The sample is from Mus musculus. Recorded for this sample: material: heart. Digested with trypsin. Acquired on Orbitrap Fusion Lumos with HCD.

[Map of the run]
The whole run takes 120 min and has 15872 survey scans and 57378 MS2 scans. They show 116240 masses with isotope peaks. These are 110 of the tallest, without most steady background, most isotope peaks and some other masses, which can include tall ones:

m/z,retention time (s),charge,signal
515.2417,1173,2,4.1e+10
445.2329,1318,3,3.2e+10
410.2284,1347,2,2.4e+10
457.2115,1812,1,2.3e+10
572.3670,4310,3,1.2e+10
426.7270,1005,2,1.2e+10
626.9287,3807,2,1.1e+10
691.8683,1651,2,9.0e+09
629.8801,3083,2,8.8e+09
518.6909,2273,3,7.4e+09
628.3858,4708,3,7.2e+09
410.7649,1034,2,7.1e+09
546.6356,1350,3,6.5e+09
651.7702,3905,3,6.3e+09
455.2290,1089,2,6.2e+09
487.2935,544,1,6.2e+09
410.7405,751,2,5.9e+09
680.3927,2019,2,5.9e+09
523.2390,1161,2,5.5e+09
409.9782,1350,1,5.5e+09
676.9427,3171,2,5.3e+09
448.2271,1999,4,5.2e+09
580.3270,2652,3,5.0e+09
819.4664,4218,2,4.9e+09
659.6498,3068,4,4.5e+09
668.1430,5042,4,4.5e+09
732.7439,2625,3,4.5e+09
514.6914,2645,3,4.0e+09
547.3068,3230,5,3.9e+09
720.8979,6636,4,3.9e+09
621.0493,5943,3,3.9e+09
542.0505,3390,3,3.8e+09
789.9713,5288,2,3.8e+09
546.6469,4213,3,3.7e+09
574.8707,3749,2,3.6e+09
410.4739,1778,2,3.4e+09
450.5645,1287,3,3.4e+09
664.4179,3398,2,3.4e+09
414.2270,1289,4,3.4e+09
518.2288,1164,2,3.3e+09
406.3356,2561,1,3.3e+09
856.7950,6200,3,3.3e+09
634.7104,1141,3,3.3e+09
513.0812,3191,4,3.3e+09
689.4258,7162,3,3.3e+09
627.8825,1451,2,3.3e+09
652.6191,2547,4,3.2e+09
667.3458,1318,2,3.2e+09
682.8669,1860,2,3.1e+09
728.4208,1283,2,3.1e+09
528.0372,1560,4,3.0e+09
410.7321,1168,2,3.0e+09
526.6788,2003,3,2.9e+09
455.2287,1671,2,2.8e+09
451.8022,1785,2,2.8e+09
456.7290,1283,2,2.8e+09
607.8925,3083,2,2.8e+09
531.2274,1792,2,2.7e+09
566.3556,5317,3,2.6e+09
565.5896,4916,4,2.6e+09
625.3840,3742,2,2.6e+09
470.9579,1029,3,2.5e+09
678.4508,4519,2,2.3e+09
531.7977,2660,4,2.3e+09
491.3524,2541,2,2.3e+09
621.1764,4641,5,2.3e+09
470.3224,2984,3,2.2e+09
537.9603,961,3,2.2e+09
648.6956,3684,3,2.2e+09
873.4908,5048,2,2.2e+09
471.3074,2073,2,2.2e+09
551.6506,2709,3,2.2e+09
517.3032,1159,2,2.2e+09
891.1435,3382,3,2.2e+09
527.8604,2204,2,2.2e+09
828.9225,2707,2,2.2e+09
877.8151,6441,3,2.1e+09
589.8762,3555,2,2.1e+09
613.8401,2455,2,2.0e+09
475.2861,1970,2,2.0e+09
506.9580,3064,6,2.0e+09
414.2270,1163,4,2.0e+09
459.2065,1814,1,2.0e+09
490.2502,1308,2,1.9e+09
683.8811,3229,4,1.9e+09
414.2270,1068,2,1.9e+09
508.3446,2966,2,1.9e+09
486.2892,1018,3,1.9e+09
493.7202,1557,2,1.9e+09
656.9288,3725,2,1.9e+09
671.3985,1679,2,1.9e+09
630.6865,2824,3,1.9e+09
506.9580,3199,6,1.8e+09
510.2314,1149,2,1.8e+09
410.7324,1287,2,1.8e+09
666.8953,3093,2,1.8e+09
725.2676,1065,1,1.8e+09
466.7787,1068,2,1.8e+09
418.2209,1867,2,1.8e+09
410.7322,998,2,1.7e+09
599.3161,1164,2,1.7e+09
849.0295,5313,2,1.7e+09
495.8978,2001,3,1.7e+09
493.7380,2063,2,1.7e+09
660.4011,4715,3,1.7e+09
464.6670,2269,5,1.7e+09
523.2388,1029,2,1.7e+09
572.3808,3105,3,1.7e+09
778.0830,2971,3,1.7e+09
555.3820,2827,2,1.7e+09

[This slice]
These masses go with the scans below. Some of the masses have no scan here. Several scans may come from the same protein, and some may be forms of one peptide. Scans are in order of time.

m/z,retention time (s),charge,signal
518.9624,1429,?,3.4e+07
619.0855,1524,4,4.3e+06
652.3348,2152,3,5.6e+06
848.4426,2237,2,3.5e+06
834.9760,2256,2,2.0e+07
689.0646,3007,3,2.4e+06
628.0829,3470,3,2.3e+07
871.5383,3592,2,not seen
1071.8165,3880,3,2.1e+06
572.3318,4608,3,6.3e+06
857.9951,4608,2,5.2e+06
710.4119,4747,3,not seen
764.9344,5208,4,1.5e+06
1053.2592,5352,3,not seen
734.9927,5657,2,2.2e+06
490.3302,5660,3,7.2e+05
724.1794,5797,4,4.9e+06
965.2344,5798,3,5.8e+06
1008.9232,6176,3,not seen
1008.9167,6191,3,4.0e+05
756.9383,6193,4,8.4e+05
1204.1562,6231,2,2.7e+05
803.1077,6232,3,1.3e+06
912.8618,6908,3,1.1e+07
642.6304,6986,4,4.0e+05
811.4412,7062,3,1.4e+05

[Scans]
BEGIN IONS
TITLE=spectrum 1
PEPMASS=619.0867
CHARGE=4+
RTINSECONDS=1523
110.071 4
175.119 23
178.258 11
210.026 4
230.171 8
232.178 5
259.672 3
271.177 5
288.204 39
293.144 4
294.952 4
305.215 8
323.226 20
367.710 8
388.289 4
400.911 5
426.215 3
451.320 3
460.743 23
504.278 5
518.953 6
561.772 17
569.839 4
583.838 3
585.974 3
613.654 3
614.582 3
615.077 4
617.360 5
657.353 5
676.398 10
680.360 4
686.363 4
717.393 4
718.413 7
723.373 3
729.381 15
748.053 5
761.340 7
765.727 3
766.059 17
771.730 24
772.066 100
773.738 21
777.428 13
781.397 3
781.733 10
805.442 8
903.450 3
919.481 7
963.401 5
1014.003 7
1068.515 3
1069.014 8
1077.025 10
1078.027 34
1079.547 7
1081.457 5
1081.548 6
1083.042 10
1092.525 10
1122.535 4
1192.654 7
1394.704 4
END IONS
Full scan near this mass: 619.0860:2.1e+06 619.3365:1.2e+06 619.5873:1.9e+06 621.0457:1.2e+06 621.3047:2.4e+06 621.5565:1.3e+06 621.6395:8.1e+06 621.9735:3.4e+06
Interpretation: (tmtpro)-GRSEADSDK(tmtpro)NSTISELR, probability 99%
Protein: Desmoplakin (Dsp, E9Q557)
Peak annotations: [(175.119, "y1"), (259.672, "b2^2"), (271.177, "y2-17"), (288.204, "y2"), (305.215, "tag ion"), (367.710, "b4^2"), (460.743, "b6^2"), (504.278, "y4"), (518.953, "b9^3"), (561.772, "b8^2"), (585.974, "b11^3"), (614.582, "p-18^4"), (617.360, "y5"), (657.353, "b13^3"), (676.398, "y9^2"), (686.363, "b14^3"), (717.393, "b4-17"), (718.413, "y6"), (729.381, "b15^3"), (777.428, "y11^2"), (903.450, "b6-17"), (919.481, "y8"), (1122.535, "b8")]

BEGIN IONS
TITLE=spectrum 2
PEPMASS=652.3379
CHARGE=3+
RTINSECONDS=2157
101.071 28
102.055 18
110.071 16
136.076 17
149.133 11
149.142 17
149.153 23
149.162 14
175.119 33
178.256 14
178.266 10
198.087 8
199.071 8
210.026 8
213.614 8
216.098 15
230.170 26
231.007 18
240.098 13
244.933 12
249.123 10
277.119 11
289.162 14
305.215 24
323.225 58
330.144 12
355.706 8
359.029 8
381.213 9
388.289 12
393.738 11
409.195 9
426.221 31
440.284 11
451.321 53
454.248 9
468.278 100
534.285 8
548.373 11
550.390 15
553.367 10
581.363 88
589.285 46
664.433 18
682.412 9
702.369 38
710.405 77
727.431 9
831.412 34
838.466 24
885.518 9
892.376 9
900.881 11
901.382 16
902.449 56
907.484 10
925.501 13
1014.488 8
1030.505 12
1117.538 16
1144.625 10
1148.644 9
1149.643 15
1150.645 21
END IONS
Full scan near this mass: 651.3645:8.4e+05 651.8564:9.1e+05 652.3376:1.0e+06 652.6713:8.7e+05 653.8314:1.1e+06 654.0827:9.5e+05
Interpretation: (tmtpro)-YIEQSQAEIYHNR, probability 99%
Protein: Complex I assembly factor TIMMDC1, mitochondrial (Timmdc1, Q8BUY5)
Peak annotations: [(101.071, "imm Q"), (102.055, "imm E"), (110.071, "imm H"), (136.076, "imm Y"), (175.119, "y1"), (198.087, "int. QS-18"), (213.614, "y3^2"), (216.098, "int. QS"), (289.162, "y2"), (305.215, "tag ion"), (409.195, "y3-17"), (426.221, "y3"), (440.284, "a1"), (468.278, "b1"), (553.367, "a2"), (581.363, "b2"), (589.285, "y4"), (682.412, "a3"), (702.369, "y5"), (710.405, "b3"), (831.412, "y6"), (838.466, "b4"), (902.449, "y7"), (907.484, "b5-18"), (925.501, "b5"), (1030.505, "y8"), (1117.538, "y9")]

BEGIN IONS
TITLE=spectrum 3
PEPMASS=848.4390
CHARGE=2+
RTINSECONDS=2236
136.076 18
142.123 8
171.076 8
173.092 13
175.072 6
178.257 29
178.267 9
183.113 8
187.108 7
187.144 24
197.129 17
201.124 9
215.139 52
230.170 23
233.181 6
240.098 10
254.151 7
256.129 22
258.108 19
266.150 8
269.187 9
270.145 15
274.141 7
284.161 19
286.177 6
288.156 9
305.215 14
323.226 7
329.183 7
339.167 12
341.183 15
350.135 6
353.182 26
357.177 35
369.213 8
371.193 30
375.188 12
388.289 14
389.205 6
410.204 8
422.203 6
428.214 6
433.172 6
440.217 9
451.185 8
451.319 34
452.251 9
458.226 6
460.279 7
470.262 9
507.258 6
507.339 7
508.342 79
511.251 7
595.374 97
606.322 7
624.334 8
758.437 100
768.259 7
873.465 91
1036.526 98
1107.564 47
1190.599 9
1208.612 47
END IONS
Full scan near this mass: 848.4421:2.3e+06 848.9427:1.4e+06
Interpretation: LTSSVTAYDYSGK(tmtpro), probability 99%
Protein: Cytochrome c oxidase subunit 7A2-like, mitochondrial (Cox7a2l, Q61387)
Peak annotations: [(136.076, "imm Y"), (173.092, "int. TA"), (175.072, "int. SS"), (183.113, "int. VT-18"), (187.108, "int. SV"), (187.144, "a2"), (197.129, "b2-18"), (201.124, "int. VT"), (215.139, "b2"), (256.129, "int. SSV-18"), (270.145, "int. SVT-18"), (274.141, "int. SSV"), (284.161, "b3-18"), (288.156, "int. SVT"), (305.215, "tag ion"), (350.135, "int. AYD"), (371.193, "b4-18"), (375.188, "int. TSSV"), (389.205, "b4"), (451.185, "int. TAYD"), (451.319, "y1"), (470.262, "b5-18"), (508.342, "y2"), (595.374, "y3"), (758.437, "y4"), (873.465, "y5"), (1036.526, "y6"), (1107.564, "y7"), (1190.599, "y8-18"), (1208.612, "y8")]

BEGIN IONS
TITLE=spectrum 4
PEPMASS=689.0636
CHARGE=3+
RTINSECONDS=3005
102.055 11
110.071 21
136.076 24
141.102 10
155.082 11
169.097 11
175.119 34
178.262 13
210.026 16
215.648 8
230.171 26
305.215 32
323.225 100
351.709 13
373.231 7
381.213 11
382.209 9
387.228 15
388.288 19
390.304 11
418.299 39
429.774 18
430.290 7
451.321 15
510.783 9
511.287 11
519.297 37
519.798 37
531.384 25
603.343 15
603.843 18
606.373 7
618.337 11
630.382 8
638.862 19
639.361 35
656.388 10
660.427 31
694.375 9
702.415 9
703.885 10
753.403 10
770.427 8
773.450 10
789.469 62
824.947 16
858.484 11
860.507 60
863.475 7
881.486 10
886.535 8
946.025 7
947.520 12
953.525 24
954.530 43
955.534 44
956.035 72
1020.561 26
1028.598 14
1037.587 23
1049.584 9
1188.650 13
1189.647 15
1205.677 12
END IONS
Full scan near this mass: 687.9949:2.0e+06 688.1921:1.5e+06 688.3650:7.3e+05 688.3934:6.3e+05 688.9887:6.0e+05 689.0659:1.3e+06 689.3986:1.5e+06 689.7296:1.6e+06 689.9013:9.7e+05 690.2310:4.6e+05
Interpretation: (tmtpro)-IIEEAPAPGINPEVRR, probability 99%
Protein: Methylcrotonoyl-CoA carboxylase subunit alpha, mitochondrial (Mccc1, Q99MR8)
Peak annotations: [(102.055, "imm E"), (141.102, "int. AP-28"), (155.082, "int. PG"), (169.097, "int. AP"), (175.119, "y1"), (215.648, "y3^2"), (305.215, "tag ion"), (382.209, "int. PGIN"), (390.304, "a1"), (418.299, "b1"), (430.290, "y3"), (510.783, "y9-17^2"), (519.297, "y9^2"), (519.798, "y9^2 13C"), (531.384, "b2"), (603.343, "y11^2"), (603.843, "y11^2 13C"), (638.862, "y12^2"), (639.361, "y5-17"), (656.388, "y5"), (660.427, "b3"), (694.375, "y13-18^2"), (753.403, "y6-17"), (770.427, "y6"), (789.469, "b4"), (860.507, "b5"), (1020.561, "y9-17"), (1028.598, "b7"), (1037.587, "y9"), (1188.650, "y11-17"), (1189.647, "y11-17 13C"), (1205.677, "y11")]

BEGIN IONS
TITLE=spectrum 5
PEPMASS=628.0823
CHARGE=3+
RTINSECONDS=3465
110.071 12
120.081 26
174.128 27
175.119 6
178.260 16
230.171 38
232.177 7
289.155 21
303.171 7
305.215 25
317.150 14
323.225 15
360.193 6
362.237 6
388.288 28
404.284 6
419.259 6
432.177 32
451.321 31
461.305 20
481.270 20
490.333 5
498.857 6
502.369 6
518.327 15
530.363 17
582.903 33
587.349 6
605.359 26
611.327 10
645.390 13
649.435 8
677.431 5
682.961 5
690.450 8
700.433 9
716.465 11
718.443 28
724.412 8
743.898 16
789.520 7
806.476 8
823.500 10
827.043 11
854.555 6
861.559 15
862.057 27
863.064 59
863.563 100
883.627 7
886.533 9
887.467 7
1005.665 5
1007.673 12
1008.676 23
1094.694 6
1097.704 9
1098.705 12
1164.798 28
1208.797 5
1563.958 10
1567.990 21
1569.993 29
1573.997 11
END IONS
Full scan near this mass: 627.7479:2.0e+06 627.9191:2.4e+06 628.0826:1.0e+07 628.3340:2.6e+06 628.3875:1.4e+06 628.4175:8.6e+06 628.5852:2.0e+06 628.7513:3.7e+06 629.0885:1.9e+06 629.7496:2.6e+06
Interpretation: (tmtpro)-GGVSLPALK(tmtpro)K(tmtpro), probability 99%
Protein: Histone H1.5 (H1-5, P43276)
Peak annotations: [(305.215, "tag ion"), (362.237, "b1"), (419.259, "b2"), (451.321, "y1"), (490.333, "a3"), (498.857, "y3^2"), (518.327, "b3"), (582.903, "y5^2"), (587.349, "b4-18"), (605.359, "b4"), (682.961, "y7^2"), (690.450, "a5"), (700.433, "b5-18"), (716.465, "b9^2"), (718.443, "b5"), (883.627, "y2"), (886.533, "b7"), (1164.798, "y5")]

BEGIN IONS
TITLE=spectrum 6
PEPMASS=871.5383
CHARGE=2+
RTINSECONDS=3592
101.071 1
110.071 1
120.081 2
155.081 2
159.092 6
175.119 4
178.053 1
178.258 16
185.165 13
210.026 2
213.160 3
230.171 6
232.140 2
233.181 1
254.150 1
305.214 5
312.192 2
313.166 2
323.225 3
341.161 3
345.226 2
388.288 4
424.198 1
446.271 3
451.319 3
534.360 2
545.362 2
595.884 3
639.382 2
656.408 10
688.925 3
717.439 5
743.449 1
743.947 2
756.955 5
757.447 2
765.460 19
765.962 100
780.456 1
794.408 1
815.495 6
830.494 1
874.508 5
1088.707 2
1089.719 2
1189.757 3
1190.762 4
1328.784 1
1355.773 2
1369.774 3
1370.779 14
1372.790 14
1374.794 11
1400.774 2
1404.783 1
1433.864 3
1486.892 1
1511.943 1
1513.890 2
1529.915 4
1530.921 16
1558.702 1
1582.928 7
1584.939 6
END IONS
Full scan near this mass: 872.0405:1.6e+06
Interpretation: no reliable match

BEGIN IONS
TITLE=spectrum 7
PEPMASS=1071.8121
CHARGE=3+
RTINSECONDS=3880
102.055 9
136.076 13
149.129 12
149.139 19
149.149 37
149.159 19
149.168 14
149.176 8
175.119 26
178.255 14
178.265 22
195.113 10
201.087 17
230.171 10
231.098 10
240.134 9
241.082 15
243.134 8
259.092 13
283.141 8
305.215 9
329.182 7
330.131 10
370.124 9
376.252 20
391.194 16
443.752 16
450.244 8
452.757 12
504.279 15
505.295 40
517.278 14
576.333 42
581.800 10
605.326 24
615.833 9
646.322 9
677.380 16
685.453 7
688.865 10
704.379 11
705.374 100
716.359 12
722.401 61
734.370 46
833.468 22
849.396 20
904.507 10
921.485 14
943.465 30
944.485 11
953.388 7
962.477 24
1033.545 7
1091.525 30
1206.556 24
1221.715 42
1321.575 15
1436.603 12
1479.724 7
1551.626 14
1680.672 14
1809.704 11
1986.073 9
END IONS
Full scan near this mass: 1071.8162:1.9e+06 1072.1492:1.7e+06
Interpretation: AEAEK(tmtpro)AEEELEEDDDDELDETLSER, probability 99%
Protein: Mitochondrial import receptor subunit TOM22 homolog (Tomm22, Q9CPQ3)
Peak annotations: [(102.055, "imm E"), (175.119, "y1"), (201.087, "b2"), (305.215, "tag ion"), (330.131, "int. EAE"), (391.194, "y3"), (443.752, "b6-18^2"), (452.757, "b6^2"), (504.279, "y4"), (517.278, "b7^2"), (581.800, "b8^2"), (605.326, "y5"), (646.322, "b9^2"), (716.359, "y6-18"), (734.370, "y6"), (833.468, "b5"), (849.396, "y7"), (904.507, "b6"), (953.388, "y16-17^2"), (962.477, "y8"), (1033.545, "b7"), (1091.525, "y9"), (1206.556, "y10"), (1321.575, "y11"), (1436.603, "y12"), (1551.626, "y13"), (1680.672, "y14"), (1809.704, "y15")]

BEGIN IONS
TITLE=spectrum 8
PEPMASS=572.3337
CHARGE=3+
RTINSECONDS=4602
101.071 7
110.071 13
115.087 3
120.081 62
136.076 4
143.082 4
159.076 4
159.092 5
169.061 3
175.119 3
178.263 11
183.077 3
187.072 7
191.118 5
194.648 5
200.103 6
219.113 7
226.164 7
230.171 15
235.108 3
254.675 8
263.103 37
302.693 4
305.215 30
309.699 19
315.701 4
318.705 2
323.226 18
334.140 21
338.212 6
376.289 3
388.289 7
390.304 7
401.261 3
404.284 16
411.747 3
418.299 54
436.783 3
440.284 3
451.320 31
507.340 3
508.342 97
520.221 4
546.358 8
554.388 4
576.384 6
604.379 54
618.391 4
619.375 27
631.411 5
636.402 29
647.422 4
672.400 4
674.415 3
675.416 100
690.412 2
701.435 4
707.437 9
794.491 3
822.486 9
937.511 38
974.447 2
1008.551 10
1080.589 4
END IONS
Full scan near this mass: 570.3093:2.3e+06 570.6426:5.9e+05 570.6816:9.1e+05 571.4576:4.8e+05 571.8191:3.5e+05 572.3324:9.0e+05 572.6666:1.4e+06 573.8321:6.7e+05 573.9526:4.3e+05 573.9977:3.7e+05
Interpretation: (tmtpro)-LWAFDAAQGK(tmtpro), probability 99%
Protein: Protein AMBP (Ambp, Q07456)
Peak annotations: [(101.071, "imm Q"), (115.087, "int. AA-28"), (120.081, "imm F"), (143.082, "int. AA"), (159.076, "int. DA-28"), (159.092, "imm W"), (187.072, "int. DA"), (191.118, "int. AF-28"), (200.103, "int. AQ"), (219.113, "int. AF"), (226.164, "y1^2"), (235.108, "int. FD-28"), (254.675, "y2^2"), (263.103, "int. FD"), (305.215, "tag ion"), (318.705, "y3^2"), (334.140, "int. AFD"), (390.304, "a1"), (418.299, "b1"), (451.320, "y1"), (508.342, "y2"), (520.221, "int. WAFD"), (576.384, "a2"), (604.379, "b2"), (618.391, "y3-18"), (619.375, "y3-17"), (636.402, "y3"), (647.422, "a3"), (675.416, "b3"), (690.412, "y4-17"), (707.437, "y4"), (794.491, "a4"), (822.486, "b4"), (937.511, "b5"), (1008.551, "b6")]

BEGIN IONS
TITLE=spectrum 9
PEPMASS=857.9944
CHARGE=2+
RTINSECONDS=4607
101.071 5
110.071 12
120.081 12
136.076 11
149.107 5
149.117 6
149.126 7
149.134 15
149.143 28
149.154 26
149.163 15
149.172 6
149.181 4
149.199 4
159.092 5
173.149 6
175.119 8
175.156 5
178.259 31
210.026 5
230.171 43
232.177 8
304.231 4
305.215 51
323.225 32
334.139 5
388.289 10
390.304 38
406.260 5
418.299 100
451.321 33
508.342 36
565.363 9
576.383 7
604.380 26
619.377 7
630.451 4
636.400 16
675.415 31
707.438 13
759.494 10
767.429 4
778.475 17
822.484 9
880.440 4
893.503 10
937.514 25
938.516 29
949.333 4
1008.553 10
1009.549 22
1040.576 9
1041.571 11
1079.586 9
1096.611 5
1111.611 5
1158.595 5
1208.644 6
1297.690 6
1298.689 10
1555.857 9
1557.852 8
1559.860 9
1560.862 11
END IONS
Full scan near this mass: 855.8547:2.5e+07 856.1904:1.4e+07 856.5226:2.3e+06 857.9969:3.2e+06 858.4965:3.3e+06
Same neutral mass as scan 8, in a different charge state and at about the same time. Shared peaks include that scan's b3, b4, b5, b6, y1, y2, y3 and y4.
Interpretation: (tmtpro)-LWAFDAAQGK(tmtpro), probability 99%
Protein: Protein AMBP (Ambp, Q07456)
Peak annotations: [(101.071, "imm Q"), (120.081, "imm F"), (159.092, "imm W"), (305.215, "tag ion"), (334.139, "int. AFD"), (390.304, "a1"), (418.299, "b1"), (451.321, "y1"), (508.342, "y2"), (576.383, "a2"), (604.380, "b2"), (619.377, "y3-17"), (636.400, "y3"), (675.415, "b3"), (707.438, "y4"), (778.475, "y5"), (822.484, "b4"), (893.503, "y6"), (937.514, "b5"), (938.516, "b5 13C"), (1008.553, "b6"), (1040.576, "y7"), (1041.571, "y7 13C"), (1079.586, "b7"), (1111.611, "y8"), (1297.690, "y9")]

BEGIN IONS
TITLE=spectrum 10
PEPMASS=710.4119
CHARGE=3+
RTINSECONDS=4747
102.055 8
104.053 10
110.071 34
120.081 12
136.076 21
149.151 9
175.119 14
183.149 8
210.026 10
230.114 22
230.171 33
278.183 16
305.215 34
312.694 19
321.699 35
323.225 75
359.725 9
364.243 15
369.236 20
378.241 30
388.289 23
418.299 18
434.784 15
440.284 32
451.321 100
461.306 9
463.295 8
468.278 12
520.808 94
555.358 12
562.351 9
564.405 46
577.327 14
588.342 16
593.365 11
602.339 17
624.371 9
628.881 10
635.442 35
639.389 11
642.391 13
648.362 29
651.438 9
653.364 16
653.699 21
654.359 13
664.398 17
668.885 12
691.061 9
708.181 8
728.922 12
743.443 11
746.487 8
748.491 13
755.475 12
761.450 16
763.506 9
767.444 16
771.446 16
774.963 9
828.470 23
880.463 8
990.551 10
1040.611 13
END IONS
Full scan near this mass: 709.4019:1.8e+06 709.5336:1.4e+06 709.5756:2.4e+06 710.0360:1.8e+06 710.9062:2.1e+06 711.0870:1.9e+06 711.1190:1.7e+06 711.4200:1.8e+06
Interpretation: (tmtpro)-LHSLLGDYYQAIK(tmtpro), probability 99%
Protein: Eukaryotic translation initiation factor 3 subunit L (Eif3l, Q8QZY1)
Peak annotations: [(110.071, "imm H"), (136.076, "imm Y"), (278.183, "b2^2"), (305.215, "tag ion"), (312.694, "b3-18^2"), (321.699, "b3^2"), (369.236, "b4-18^2"), (378.241, "b4^2"), (418.299, "b1"), (434.784, "b5^2"), (451.321, "y1"), (463.295, "b6^2"), (520.808, "b7^2"), (555.358, "b2"), (564.405, "y2"), (602.339, "b8^2"), (635.442, "y3"), (642.391, "b3"), (755.475, "b4"), (763.506, "y4"), (1040.611, "b7")]

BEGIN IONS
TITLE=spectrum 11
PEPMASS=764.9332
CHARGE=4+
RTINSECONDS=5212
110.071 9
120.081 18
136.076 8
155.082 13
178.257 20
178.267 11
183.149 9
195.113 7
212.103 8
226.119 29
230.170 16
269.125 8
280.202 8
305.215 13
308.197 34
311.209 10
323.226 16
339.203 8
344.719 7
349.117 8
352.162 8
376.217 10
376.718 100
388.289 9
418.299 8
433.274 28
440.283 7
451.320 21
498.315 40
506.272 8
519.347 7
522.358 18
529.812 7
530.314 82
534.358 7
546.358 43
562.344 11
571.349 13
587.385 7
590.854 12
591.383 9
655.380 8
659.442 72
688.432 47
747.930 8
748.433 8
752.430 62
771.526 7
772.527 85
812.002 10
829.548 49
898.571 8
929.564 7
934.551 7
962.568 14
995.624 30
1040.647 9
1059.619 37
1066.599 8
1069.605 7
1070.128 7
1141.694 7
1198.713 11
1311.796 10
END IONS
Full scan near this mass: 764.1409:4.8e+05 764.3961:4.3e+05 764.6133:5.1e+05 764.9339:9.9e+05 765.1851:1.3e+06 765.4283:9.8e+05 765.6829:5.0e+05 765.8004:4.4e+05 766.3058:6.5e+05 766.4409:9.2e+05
Interpretation: (tmtpro)-QILLGPNTGLSGGM(ox)PGALPPLPGK(tmtpro)M(ox), probability 98%
Protein: Mitochondrial import receptor subunit TOM22 homolog (Tomm22, Q9CPQ3)
Peak annotations: [(155.082, "int. GP"), (195.113, "int. PP"), (212.103, "int. PN"), (226.119, "int. PGA"), (269.125, "int. GPN"), (305.215, "tag ion"), (308.197, "int. LPP"), (339.203, "int. PGAL"), (344.719, "y4-64^2"), (349.117, "int. SGGM(ox)"), (376.718, "y4^2"), (433.274, "b1"), (498.315, "y7-64^2"), (530.314, "y7^2"), (534.358, "y2-64"), (546.358, "b2"), (587.385, "int. PGK(tmtpro)"), (591.383, "y3-64"), (655.380, "y3"), (659.442, "b3"), (688.432, "y4-64"), (752.430, "y4"), (772.527, "b4"), (829.548, "b5"), (898.571, "y6-64"), (962.568, "y6"), (995.624, "y7-64"), (1040.647, "b7"), (1059.619, "y7"), (1141.694, "b8"), (1198.713, "b9"), (1311.796, "b10")]

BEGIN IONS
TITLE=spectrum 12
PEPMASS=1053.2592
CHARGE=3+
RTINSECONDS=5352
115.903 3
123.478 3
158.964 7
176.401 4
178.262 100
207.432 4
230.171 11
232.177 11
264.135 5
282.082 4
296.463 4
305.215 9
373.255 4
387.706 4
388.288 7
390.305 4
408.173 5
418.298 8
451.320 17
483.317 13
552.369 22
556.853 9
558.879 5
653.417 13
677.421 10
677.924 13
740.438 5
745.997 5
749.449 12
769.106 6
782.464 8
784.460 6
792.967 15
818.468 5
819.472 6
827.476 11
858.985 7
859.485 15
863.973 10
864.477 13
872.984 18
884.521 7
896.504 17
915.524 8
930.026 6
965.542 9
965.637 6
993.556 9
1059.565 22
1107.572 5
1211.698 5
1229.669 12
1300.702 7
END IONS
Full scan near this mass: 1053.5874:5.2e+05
Interpretation: (tmtpro)-IK(tmtpro)DFLQGSSC(cam)IAGIYNETTK(tmtpro), probability 90%
Protein: Desmoplakin (Dsp, E9Q557)
Peak annotations: [(305.215, "tag ion"), (390.305, "a1"), (418.298, "b1"), (451.320, "y1"), (483.317, "b3^2"), (552.369, "y2"), (556.853, "b4^2"), (653.417, "y3"), (677.421, "b6^2"), (677.924, "b6^2 13C"), (740.438, "b8-18^2"), (749.449, "b8^2"), (782.464, "y4"), (784.460, "b9-17^2"), (792.967, "b9^2"), (863.973, "b10-18^2"), (864.477, "b10-17^2"), (872.984, "b10^2"), (896.504, "y5"), (965.637, "b3"), (993.556, "b13^2"), (1059.565, "y6"), (1229.669, "y8"), (1300.702, "y9")]

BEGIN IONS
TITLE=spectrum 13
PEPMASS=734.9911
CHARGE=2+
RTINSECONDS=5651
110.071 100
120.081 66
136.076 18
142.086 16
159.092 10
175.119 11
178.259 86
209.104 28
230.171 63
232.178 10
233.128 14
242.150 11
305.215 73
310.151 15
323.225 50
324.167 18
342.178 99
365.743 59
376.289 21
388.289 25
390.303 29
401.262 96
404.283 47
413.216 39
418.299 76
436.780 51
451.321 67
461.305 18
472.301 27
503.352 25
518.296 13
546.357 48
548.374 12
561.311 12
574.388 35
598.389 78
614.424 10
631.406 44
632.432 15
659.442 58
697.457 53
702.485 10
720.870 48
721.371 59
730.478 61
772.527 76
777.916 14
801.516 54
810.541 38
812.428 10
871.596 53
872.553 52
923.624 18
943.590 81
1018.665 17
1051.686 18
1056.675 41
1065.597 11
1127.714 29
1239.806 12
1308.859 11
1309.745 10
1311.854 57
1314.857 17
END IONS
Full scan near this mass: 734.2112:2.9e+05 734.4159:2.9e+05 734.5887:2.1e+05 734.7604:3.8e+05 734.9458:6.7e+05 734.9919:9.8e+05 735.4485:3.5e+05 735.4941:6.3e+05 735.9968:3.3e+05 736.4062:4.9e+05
Interpretation: (tmtpro)-IQLLVFK(tmtpro), probability 99%
Protein: Eukaryotic translation initiation factor 3 subunit L (Eif3l, Q8QZY1)
Peak annotations: [(120.081, "imm F"), (305.215, "tag ion"), (390.303, "a1"), (418.299, "b1"), (451.321, "y1"), (546.357, "b2"), (598.389, "y2"), (659.442, "b3"), (697.457, "y3"), (772.527, "b4"), (810.541, "y4"), (871.596, "b5"), (923.624, "y5"), (1018.665, "b6"), (1051.686, "y6")]

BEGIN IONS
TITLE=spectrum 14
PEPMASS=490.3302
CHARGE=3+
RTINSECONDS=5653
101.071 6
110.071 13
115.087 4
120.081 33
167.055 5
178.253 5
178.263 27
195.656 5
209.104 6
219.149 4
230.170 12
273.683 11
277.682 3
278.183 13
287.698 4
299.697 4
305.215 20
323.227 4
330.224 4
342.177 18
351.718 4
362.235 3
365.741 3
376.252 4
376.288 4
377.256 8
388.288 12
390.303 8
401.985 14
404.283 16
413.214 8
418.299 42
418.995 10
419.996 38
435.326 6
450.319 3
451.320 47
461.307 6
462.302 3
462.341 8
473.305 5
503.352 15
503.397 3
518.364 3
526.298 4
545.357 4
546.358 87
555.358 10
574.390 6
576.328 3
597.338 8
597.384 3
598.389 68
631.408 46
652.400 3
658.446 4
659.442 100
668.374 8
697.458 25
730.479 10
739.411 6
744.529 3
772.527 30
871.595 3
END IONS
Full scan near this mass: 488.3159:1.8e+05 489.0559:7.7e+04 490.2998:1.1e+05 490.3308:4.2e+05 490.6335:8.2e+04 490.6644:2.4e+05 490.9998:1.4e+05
Same neutral mass as scan 13, in a different charge state and at about the same time. Shared peaks include that scan's b1, b2, b3, b4, b5, y1, y2 and y3.
Interpretation: (tmtpro)-IQLLVFK(tmtpro), probability 99%
Protein: Eukaryotic translation initiation factor 3 subunit L (Eif3l, Q8QZY1)
Peak annotations: [(101.071, "imm Q"), (120.081, "imm F"), (299.697, "y2^2"), (305.215, "tag ion"), (390.303, "a1"), (418.299, "b1"), (451.320, "y1"), (518.364, "a2"), (546.358, "b2"), (598.389, "y2"), (659.442, "b3"), (697.458, "y3"), (744.529, "a4"), (772.527, "b4"), (871.595, "b5")]

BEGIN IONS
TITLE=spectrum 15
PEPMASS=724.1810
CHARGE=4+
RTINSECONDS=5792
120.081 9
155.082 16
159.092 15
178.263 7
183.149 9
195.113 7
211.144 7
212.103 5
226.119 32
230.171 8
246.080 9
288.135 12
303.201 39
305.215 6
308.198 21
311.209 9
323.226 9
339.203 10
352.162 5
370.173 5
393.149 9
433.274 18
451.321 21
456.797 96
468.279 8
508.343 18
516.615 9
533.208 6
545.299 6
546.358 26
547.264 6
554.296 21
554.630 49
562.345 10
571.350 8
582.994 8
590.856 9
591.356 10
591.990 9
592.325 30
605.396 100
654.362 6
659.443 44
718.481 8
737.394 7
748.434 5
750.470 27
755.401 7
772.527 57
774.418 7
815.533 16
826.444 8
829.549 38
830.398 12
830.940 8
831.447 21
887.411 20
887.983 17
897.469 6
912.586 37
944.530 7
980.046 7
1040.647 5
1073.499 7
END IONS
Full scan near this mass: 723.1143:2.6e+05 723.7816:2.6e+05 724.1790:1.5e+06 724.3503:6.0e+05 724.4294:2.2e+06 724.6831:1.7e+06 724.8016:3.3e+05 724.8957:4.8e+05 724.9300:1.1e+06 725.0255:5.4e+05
Compared with scan 11, this peptide measures about 163.01 Da lighter. The peaks in common include that scan's b1, b2, b3, b4, b5 and b7.
Interpretation: (tmtpro)-QILLGPNTGLSGGMPGALPPLPGK(tmtpro), probability 99%
Protein: Mitochondrial import receptor subunit TOM22 homolog (Tomm22, Q9CPQ3)
Peak annotations: [(155.082, "int. GP"), (183.149, "int. LP-28"), (195.113, "int. PP"), (211.144, "int. LP"), (212.103, "int. PN"), (226.119, "int. PGA"), (303.201, "y3^2"), (305.215, "tag ion"), (308.198, "int. LPP"), (339.203, "int. PGAL"), (370.173, "int. GPNT"), (433.274, "b1"), (451.321, "y1"), (456.797, "y6^2"), (508.343, "y2"), (546.358, "b2"), (605.396, "y3"), (659.443, "b3"), (718.481, "y4"), (748.434, "y13^2"), (772.527, "b4"), (815.533, "y5"), (829.549, "b5"), (912.586, "y6"), (1040.647, "b7")]

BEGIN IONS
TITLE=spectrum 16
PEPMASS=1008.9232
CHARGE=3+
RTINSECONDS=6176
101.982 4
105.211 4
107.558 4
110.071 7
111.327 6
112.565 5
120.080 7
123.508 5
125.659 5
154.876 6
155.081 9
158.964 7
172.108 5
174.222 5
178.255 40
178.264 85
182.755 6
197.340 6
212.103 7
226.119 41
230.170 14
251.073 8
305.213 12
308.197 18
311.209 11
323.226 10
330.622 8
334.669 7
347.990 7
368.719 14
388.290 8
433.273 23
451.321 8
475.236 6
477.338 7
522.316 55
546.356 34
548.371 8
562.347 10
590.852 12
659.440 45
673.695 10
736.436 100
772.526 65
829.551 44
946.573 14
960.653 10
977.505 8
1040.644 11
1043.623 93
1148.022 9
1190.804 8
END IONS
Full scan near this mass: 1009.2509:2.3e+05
Relative to scan 11, this peptide measures about 31.96 Da lighter. Recurring here: that scan's b1, b2, b3, b4, b5 and b7.
Interpretation: (tmtpro)-QILLGPNTGLSGGMPGALPPLPGK(tmtpro)M, probability 90%
Protein: Mitochondrial import receptor subunit TOM22 homolog (Tomm22, Q9CPQ3)
Peak annotations: [(155.081, "int. GP"), (212.103, "int. PN"), (226.119, "int. PGA"), (305.213, "tag ion"), (308.197, "int. LPP"), (368.719, "y4^2"), (433.273, "b1"), (522.316, "y7^2"), (546.356, "b2"), (659.440, "b3"), (736.436, "y4"), (772.526, "b4"), (829.551, "b5"), (946.573, "y6"), (1040.644, "b7"), (1043.623, "y7")]

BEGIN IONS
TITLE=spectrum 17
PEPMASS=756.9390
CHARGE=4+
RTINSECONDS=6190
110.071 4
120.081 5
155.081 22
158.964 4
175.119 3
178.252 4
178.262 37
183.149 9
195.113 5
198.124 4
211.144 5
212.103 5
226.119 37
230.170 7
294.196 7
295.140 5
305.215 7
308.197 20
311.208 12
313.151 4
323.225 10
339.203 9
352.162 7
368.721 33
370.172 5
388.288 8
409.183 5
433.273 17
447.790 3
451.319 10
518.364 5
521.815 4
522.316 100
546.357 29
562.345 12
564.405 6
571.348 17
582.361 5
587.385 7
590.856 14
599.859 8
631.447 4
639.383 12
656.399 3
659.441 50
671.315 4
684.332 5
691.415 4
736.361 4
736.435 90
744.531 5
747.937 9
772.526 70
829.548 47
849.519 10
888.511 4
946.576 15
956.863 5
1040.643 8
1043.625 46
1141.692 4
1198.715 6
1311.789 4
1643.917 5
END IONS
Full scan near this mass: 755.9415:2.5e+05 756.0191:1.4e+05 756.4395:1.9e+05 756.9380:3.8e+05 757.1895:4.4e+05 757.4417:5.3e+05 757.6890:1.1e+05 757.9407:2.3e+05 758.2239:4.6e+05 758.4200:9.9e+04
Same neutral mass as scan 16, at another charge and at about the same time. The peaks in common include that scan's b4, b5, b7, y4, y4^2, y6, y7 and y7^2.
Interpretation: (tmtpro)-QILLGPNTGLSGGMPGALPPLPGK(tmtpro)M, probability 99%
Protein: Mitochondrial import receptor subunit TOM22 homolog (Tomm22, Q9CPQ3)
Peak annotations: [(155.081, "int. GP"), (183.149, "int. LP-28"), (195.113, "int. PP"), (211.144, "int. LP"), (212.103, "int. PN"), (226.119, "int. PGA"), (295.140, "int. PNT-18"), (305.215, "tag ion"), (308.197, "int. LPP"), (313.151, "int. PNT"), (339.203, "int. PGAL"), (368.721, "y4^2"), (370.172, "int. GPNT"), (433.273, "b1"), (518.364, "a2"), (522.316, "y7^2"), (546.357, "b2"), (582.361, "y2"), (587.385, "int. PGK(tmtpro)"), (631.447, "a3"), (639.383, "y3"), (659.441, "b3"), (691.415, "y11^2"), (736.435, "y4"), (744.531, "a4"), (772.526, "b4"), (829.548, "b5"), (849.519, "y5"), (946.576, "y6"), (1040.643, "b7"), (1043.625, "y7"), (1141.692, "b8"), (1198.715, "b9"), (1311.789, "b10"), (1643.917, "b14")]

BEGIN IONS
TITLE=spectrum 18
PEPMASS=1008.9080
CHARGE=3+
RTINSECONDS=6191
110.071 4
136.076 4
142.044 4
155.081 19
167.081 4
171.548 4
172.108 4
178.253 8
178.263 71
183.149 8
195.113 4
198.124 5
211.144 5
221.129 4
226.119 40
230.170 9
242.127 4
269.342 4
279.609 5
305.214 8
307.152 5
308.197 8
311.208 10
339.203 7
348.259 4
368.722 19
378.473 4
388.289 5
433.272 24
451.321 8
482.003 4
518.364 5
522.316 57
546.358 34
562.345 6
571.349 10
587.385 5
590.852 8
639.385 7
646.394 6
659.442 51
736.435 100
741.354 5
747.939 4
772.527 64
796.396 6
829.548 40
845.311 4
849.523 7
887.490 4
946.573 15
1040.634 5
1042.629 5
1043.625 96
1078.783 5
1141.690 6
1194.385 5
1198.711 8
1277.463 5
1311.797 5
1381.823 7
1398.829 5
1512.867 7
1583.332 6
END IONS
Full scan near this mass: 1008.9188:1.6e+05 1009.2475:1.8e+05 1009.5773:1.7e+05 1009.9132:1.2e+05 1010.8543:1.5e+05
The same neutral mass as scan 17, in a different charge state and at about the same time. Shared peaks include scan 17's b10, y3, y4, y4^2, y5, y6, y7 and y7^2.
Interpretation: (tmtpro)-QILLGPNTGLSGGMPGALPPLPGK(tmtpro)M, probability 90%
Protein: Mitochondrial import receptor subunit TOM22 homolog (Tomm22, Q9CPQ3)
Peak annotations: [(155.081, "int. GP"), (183.149, "int. LP-28"), (195.113, "int. PP"), (211.144, "int. LP"), (226.119, "int. PGA"), (305.214, "tag ion"), (308.197, "int. LPP"), (339.203, "int. PGAL"), (368.722, "y4^2"), (433.272, "b1"), (518.364, "a2"), (522.316, "y7^2"), (546.358, "b2"), (587.385, "int. PGK(tmtpro)"), (639.385, "y3"), (659.442, "b3"), (736.435, "y4"), (772.527, "b4"), (829.548, "b5"), (849.523, "y5"), (946.573, "y6"), (1040.634, "b7"), (1043.625, "y7"), (1141.690, "b8"), (1198.711, "b9"), (1311.797, "b10"), (1381.823, "y11"), (1398.829, "b11"), (1512.867, "b13")]

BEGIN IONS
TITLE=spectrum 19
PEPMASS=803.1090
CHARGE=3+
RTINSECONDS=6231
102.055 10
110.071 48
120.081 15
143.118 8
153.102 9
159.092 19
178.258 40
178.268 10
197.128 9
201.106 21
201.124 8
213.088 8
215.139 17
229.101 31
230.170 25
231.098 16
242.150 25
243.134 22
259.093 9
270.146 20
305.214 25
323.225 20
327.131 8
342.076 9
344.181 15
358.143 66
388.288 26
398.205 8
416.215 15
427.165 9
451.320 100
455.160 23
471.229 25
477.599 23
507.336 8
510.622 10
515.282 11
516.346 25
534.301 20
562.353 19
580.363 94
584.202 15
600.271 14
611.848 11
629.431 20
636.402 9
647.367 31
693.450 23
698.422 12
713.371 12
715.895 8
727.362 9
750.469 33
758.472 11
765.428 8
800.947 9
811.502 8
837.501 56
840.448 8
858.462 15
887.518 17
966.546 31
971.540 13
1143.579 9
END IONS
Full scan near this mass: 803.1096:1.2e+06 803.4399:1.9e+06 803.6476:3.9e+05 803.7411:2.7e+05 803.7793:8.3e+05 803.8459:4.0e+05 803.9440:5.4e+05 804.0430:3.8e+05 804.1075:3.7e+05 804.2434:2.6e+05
Interpretation: SSLQVTELLPMEIESGLEK(tmtpro), probability 99%
Protein: Complex I assembly factor TIMMDC1, mitochondrial (Timmdc1, Q8BUY5)
Peak annotations: [(102.055, "imm E"), (270.146, "b3-18"), (305.214, "tag ion"), (344.181, "int. TEL"), (358.143, "int. PME"), (398.205, "b4-18"), (416.215, "b4"), (451.320, "y1"), (471.229, "int. LPME"), (515.282, "b5"), (562.353, "y2-18"), (580.363, "y2"), (600.271, "int. PMEIE"), (693.450, "y3"), (727.362, "b7-18"), (750.469, "y4"), (837.501, "y5"), (840.448, "b8-18"), (858.462, "b8"), (966.546, "y6"), (971.540, "b9")]

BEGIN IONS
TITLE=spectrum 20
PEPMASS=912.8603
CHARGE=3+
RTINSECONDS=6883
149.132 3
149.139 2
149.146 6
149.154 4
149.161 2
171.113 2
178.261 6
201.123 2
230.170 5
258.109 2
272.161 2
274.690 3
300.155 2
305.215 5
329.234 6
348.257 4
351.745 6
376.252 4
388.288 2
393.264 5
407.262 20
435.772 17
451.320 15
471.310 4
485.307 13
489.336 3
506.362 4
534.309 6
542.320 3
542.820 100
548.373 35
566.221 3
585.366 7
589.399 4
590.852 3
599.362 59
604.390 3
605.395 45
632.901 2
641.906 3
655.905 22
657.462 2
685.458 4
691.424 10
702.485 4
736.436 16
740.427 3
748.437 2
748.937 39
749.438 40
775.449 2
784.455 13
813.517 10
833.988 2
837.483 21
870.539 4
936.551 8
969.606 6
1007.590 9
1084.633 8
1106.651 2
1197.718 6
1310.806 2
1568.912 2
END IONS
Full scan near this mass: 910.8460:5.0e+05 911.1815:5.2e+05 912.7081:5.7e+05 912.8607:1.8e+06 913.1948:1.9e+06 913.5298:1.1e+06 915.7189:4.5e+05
Interpretation: (tmtpro)-AVLPQESEGSGTEPLITGTLK(tmtpro) selected as M+1, probability 25%
Protein: Protein AMBP (Ambp, Q07456), if the peptide is right
Peak annotations: [(305.215, "tag ion"), (348.257, "a1"), (376.252, "b1"), (451.320, "y1"), (657.462, "a4"), (685.458, "b4"), (813.517, "b5")]

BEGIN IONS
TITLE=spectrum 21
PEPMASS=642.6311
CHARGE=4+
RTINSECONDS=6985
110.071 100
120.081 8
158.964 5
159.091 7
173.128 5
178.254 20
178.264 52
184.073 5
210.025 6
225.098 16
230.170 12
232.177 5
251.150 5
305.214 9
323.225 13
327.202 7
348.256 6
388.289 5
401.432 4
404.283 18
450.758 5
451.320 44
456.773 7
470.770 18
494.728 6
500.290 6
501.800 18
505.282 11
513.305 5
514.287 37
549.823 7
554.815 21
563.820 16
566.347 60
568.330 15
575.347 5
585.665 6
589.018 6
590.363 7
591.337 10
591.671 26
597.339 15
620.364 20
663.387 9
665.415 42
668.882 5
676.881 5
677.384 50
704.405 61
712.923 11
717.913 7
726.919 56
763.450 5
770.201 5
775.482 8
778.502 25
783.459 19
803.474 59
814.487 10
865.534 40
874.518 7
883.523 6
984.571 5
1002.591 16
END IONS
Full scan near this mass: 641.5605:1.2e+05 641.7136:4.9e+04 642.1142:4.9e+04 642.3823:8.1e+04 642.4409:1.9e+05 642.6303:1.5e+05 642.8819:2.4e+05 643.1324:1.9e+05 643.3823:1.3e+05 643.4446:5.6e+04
Interpretation: (tmtpro)-VWNVHSVLNVLHSLVDK(tmtpro), probability 99%
Protein: Eukaryotic translation initiation factor 3 subunit L (Eif3l, Q8QZY1)
Peak annotations: [(110.071, "imm H"), (159.091, "imm W"), (225.098, "int. HS"), (251.150, "int. LH"), (305.214, "tag ion"), (327.202, "int. VLN"), (404.283, "b1"), (451.320, "y1"), (470.770, "b5^2"), (501.800, "y6^2"), (505.282, "b6-18^2"), (514.287, "b6^2"), (549.823, "y7-17^2"), (554.815, "b7-18^2"), (563.820, "b7^2"), (566.347, "y2"), (568.330, "b12^3"), (589.018, "y13^3"), (590.363, "b2"), (597.339, "b13^3"), (620.364, "b8^2"), (665.415, "y3"), (677.384, "b9^2"), (704.405, "b3"), (712.923, "y10-17^2"), (717.913, "b10-18^2"), (726.919, "b10^2"), (775.482, "a4"), (778.502, "y4"), (783.459, "b11^2"), (803.474, "b4"), (814.487, "y12^2"), (865.534, "y5"), (984.571, "y6-18"), (1002.591, "y6")]

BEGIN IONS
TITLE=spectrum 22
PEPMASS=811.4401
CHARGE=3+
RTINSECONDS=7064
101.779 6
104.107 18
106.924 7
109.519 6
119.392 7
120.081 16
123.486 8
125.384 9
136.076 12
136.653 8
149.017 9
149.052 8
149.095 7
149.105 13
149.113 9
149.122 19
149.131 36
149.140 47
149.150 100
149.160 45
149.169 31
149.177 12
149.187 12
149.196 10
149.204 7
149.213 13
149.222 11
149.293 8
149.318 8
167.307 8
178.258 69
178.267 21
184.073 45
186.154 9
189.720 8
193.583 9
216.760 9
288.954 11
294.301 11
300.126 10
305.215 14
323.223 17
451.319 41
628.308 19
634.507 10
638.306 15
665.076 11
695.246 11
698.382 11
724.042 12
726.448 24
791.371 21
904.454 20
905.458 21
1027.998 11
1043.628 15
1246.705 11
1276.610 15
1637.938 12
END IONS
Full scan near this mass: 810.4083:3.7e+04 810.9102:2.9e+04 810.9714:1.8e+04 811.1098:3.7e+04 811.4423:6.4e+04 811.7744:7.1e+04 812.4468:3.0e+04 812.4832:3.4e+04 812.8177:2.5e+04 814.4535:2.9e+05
Interpretation: (tmtpro)-YC(cam)YLQNEIFGLFQK(tmtpro) selected as M+1, probability 80%
Protein: Desmoplakin (Dsp, E9Q557), if the peptide is right
Peak annotations: [(120.081, "imm F"), (136.076, "imm Y"), (305.215, "tag ion"), (451.319, "y1"), (628.308, "b2"), (726.448, "y3"), (791.371, "b3"), (904.454, "b4"), (905.458, "b4 13C"), (1043.628, "y6")]

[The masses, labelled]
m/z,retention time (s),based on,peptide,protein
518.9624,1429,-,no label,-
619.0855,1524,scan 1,(tmtpro)-GRSEADSDK(tmtpro)NSTISELR,Dsp
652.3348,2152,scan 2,(tmtpro)-YIEQSQAEIYHNR,Timmdc1
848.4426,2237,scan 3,LTSSVTAYDYSGK(tmtpro),Cox7a2l
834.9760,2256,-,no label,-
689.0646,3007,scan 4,(tmtpro)-IIEEAPAPGINPEVRR,Mccc1
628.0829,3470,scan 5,(tmtpro)-GGVSLPALK(tmtpro)K(tmtpro),H1-5
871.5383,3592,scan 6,no label,-
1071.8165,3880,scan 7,AEAEK(tmtpro)AEEELEEDDDDELDETLSER,Tomm22
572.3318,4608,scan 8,(tmtpro)-LWAFDAAQGK(tmtpro),Ambp
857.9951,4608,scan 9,(tmtpro)-LWAFDAAQGK(tmtpro),Ambp
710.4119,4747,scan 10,(tmtpro)-LHSLLGDYYQAIK(tmtpro),Eif3l
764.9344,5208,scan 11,(tmtpro)-QILLGPNTGLSGGM(ox)PGALPPLPGK(tmtpro)M(ox),Tomm22
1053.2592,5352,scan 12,(tmtpro)-IK(tmtpro)DFLQGSSC(cam)IAGIYNETTK(tmtpro),Dsp
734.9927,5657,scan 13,(tmtpro)-IQLLVFK(tmtpro),Eif3l
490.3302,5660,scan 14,(tmtpro)-IQLLVFK(tmtpro),Eif3l
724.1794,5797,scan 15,(tmtpro)-QILLGPNTGLSGGMPGALPPLPGK(tmtpro),Tomm22
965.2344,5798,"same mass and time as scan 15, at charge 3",(tmtpro)-QILLGPNTGLSGGMPGALPPLPGK(tmtpro),Tomm22
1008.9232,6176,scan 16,(tmtpro)-QILLGPNTGLSGGMPGALPPLPGK(tmtpro)M,Tomm22
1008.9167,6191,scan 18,(tmtpro)-QILLGPNTGLSGGMPGALPPLPGK(tmtpro)M,Tomm22
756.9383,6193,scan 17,(tmtpro)-QILLGPNTGLSGGMPGALPPLPGK(tmtpro)M,Tomm22
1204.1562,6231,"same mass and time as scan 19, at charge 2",SSLQVTELLPMEIESGLEK(tmtpro),Timmdc1
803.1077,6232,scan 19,SSLQVTELLPMEIESGLEK(tmtpro),Timmdc1
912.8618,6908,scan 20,(tmtpro)-AVLPQESEGSGTEPLITGTLK(tmtpro) selected as M+1 (only a guess),"Ambp, if the peptide is right"
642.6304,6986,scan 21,(tmtpro)-VWNVHSVLNVLHSLVDK(tmtpro),Eif3l
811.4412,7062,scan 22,(tmtpro)-YC(cam)YLQNEIFGLFQK(tmtpro) selected as M+1 (uncertain),"Dsp, if the peptide is right"

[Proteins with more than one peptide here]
- Scans 1 and 12: 2 peptides of Desmoplakin (Dsp, E9Q557). These scans cover residues 1749-1765 and 2262-2281 of its 2883 residues. Scan 22 may belong here too.
- Scans 2 and 19: 2 peptides of Complex I assembly factor TIMMDC1, mitochondrial (Timmdc1, Q8BUY5). These scans cover residues 104-116 and 238-256 of its 285 residues.
- Scans 7, 11, 15, 16, 17 and 18: 3 peptides of Mitochondrial import receptor subunit TOM22 homolog (Tomm22, Q9CPQ3). These scans cover residues 23-47 and 118-142 of its 142 residues.
- Scans 10, 13, 14 and 21: 3 peptides of Eukaryotic translation initiation factor 3 subunit L (Eif3l, Q8QZY1). These scans cover residues 221-237, 280-292 and 488-494 of its 564 residues.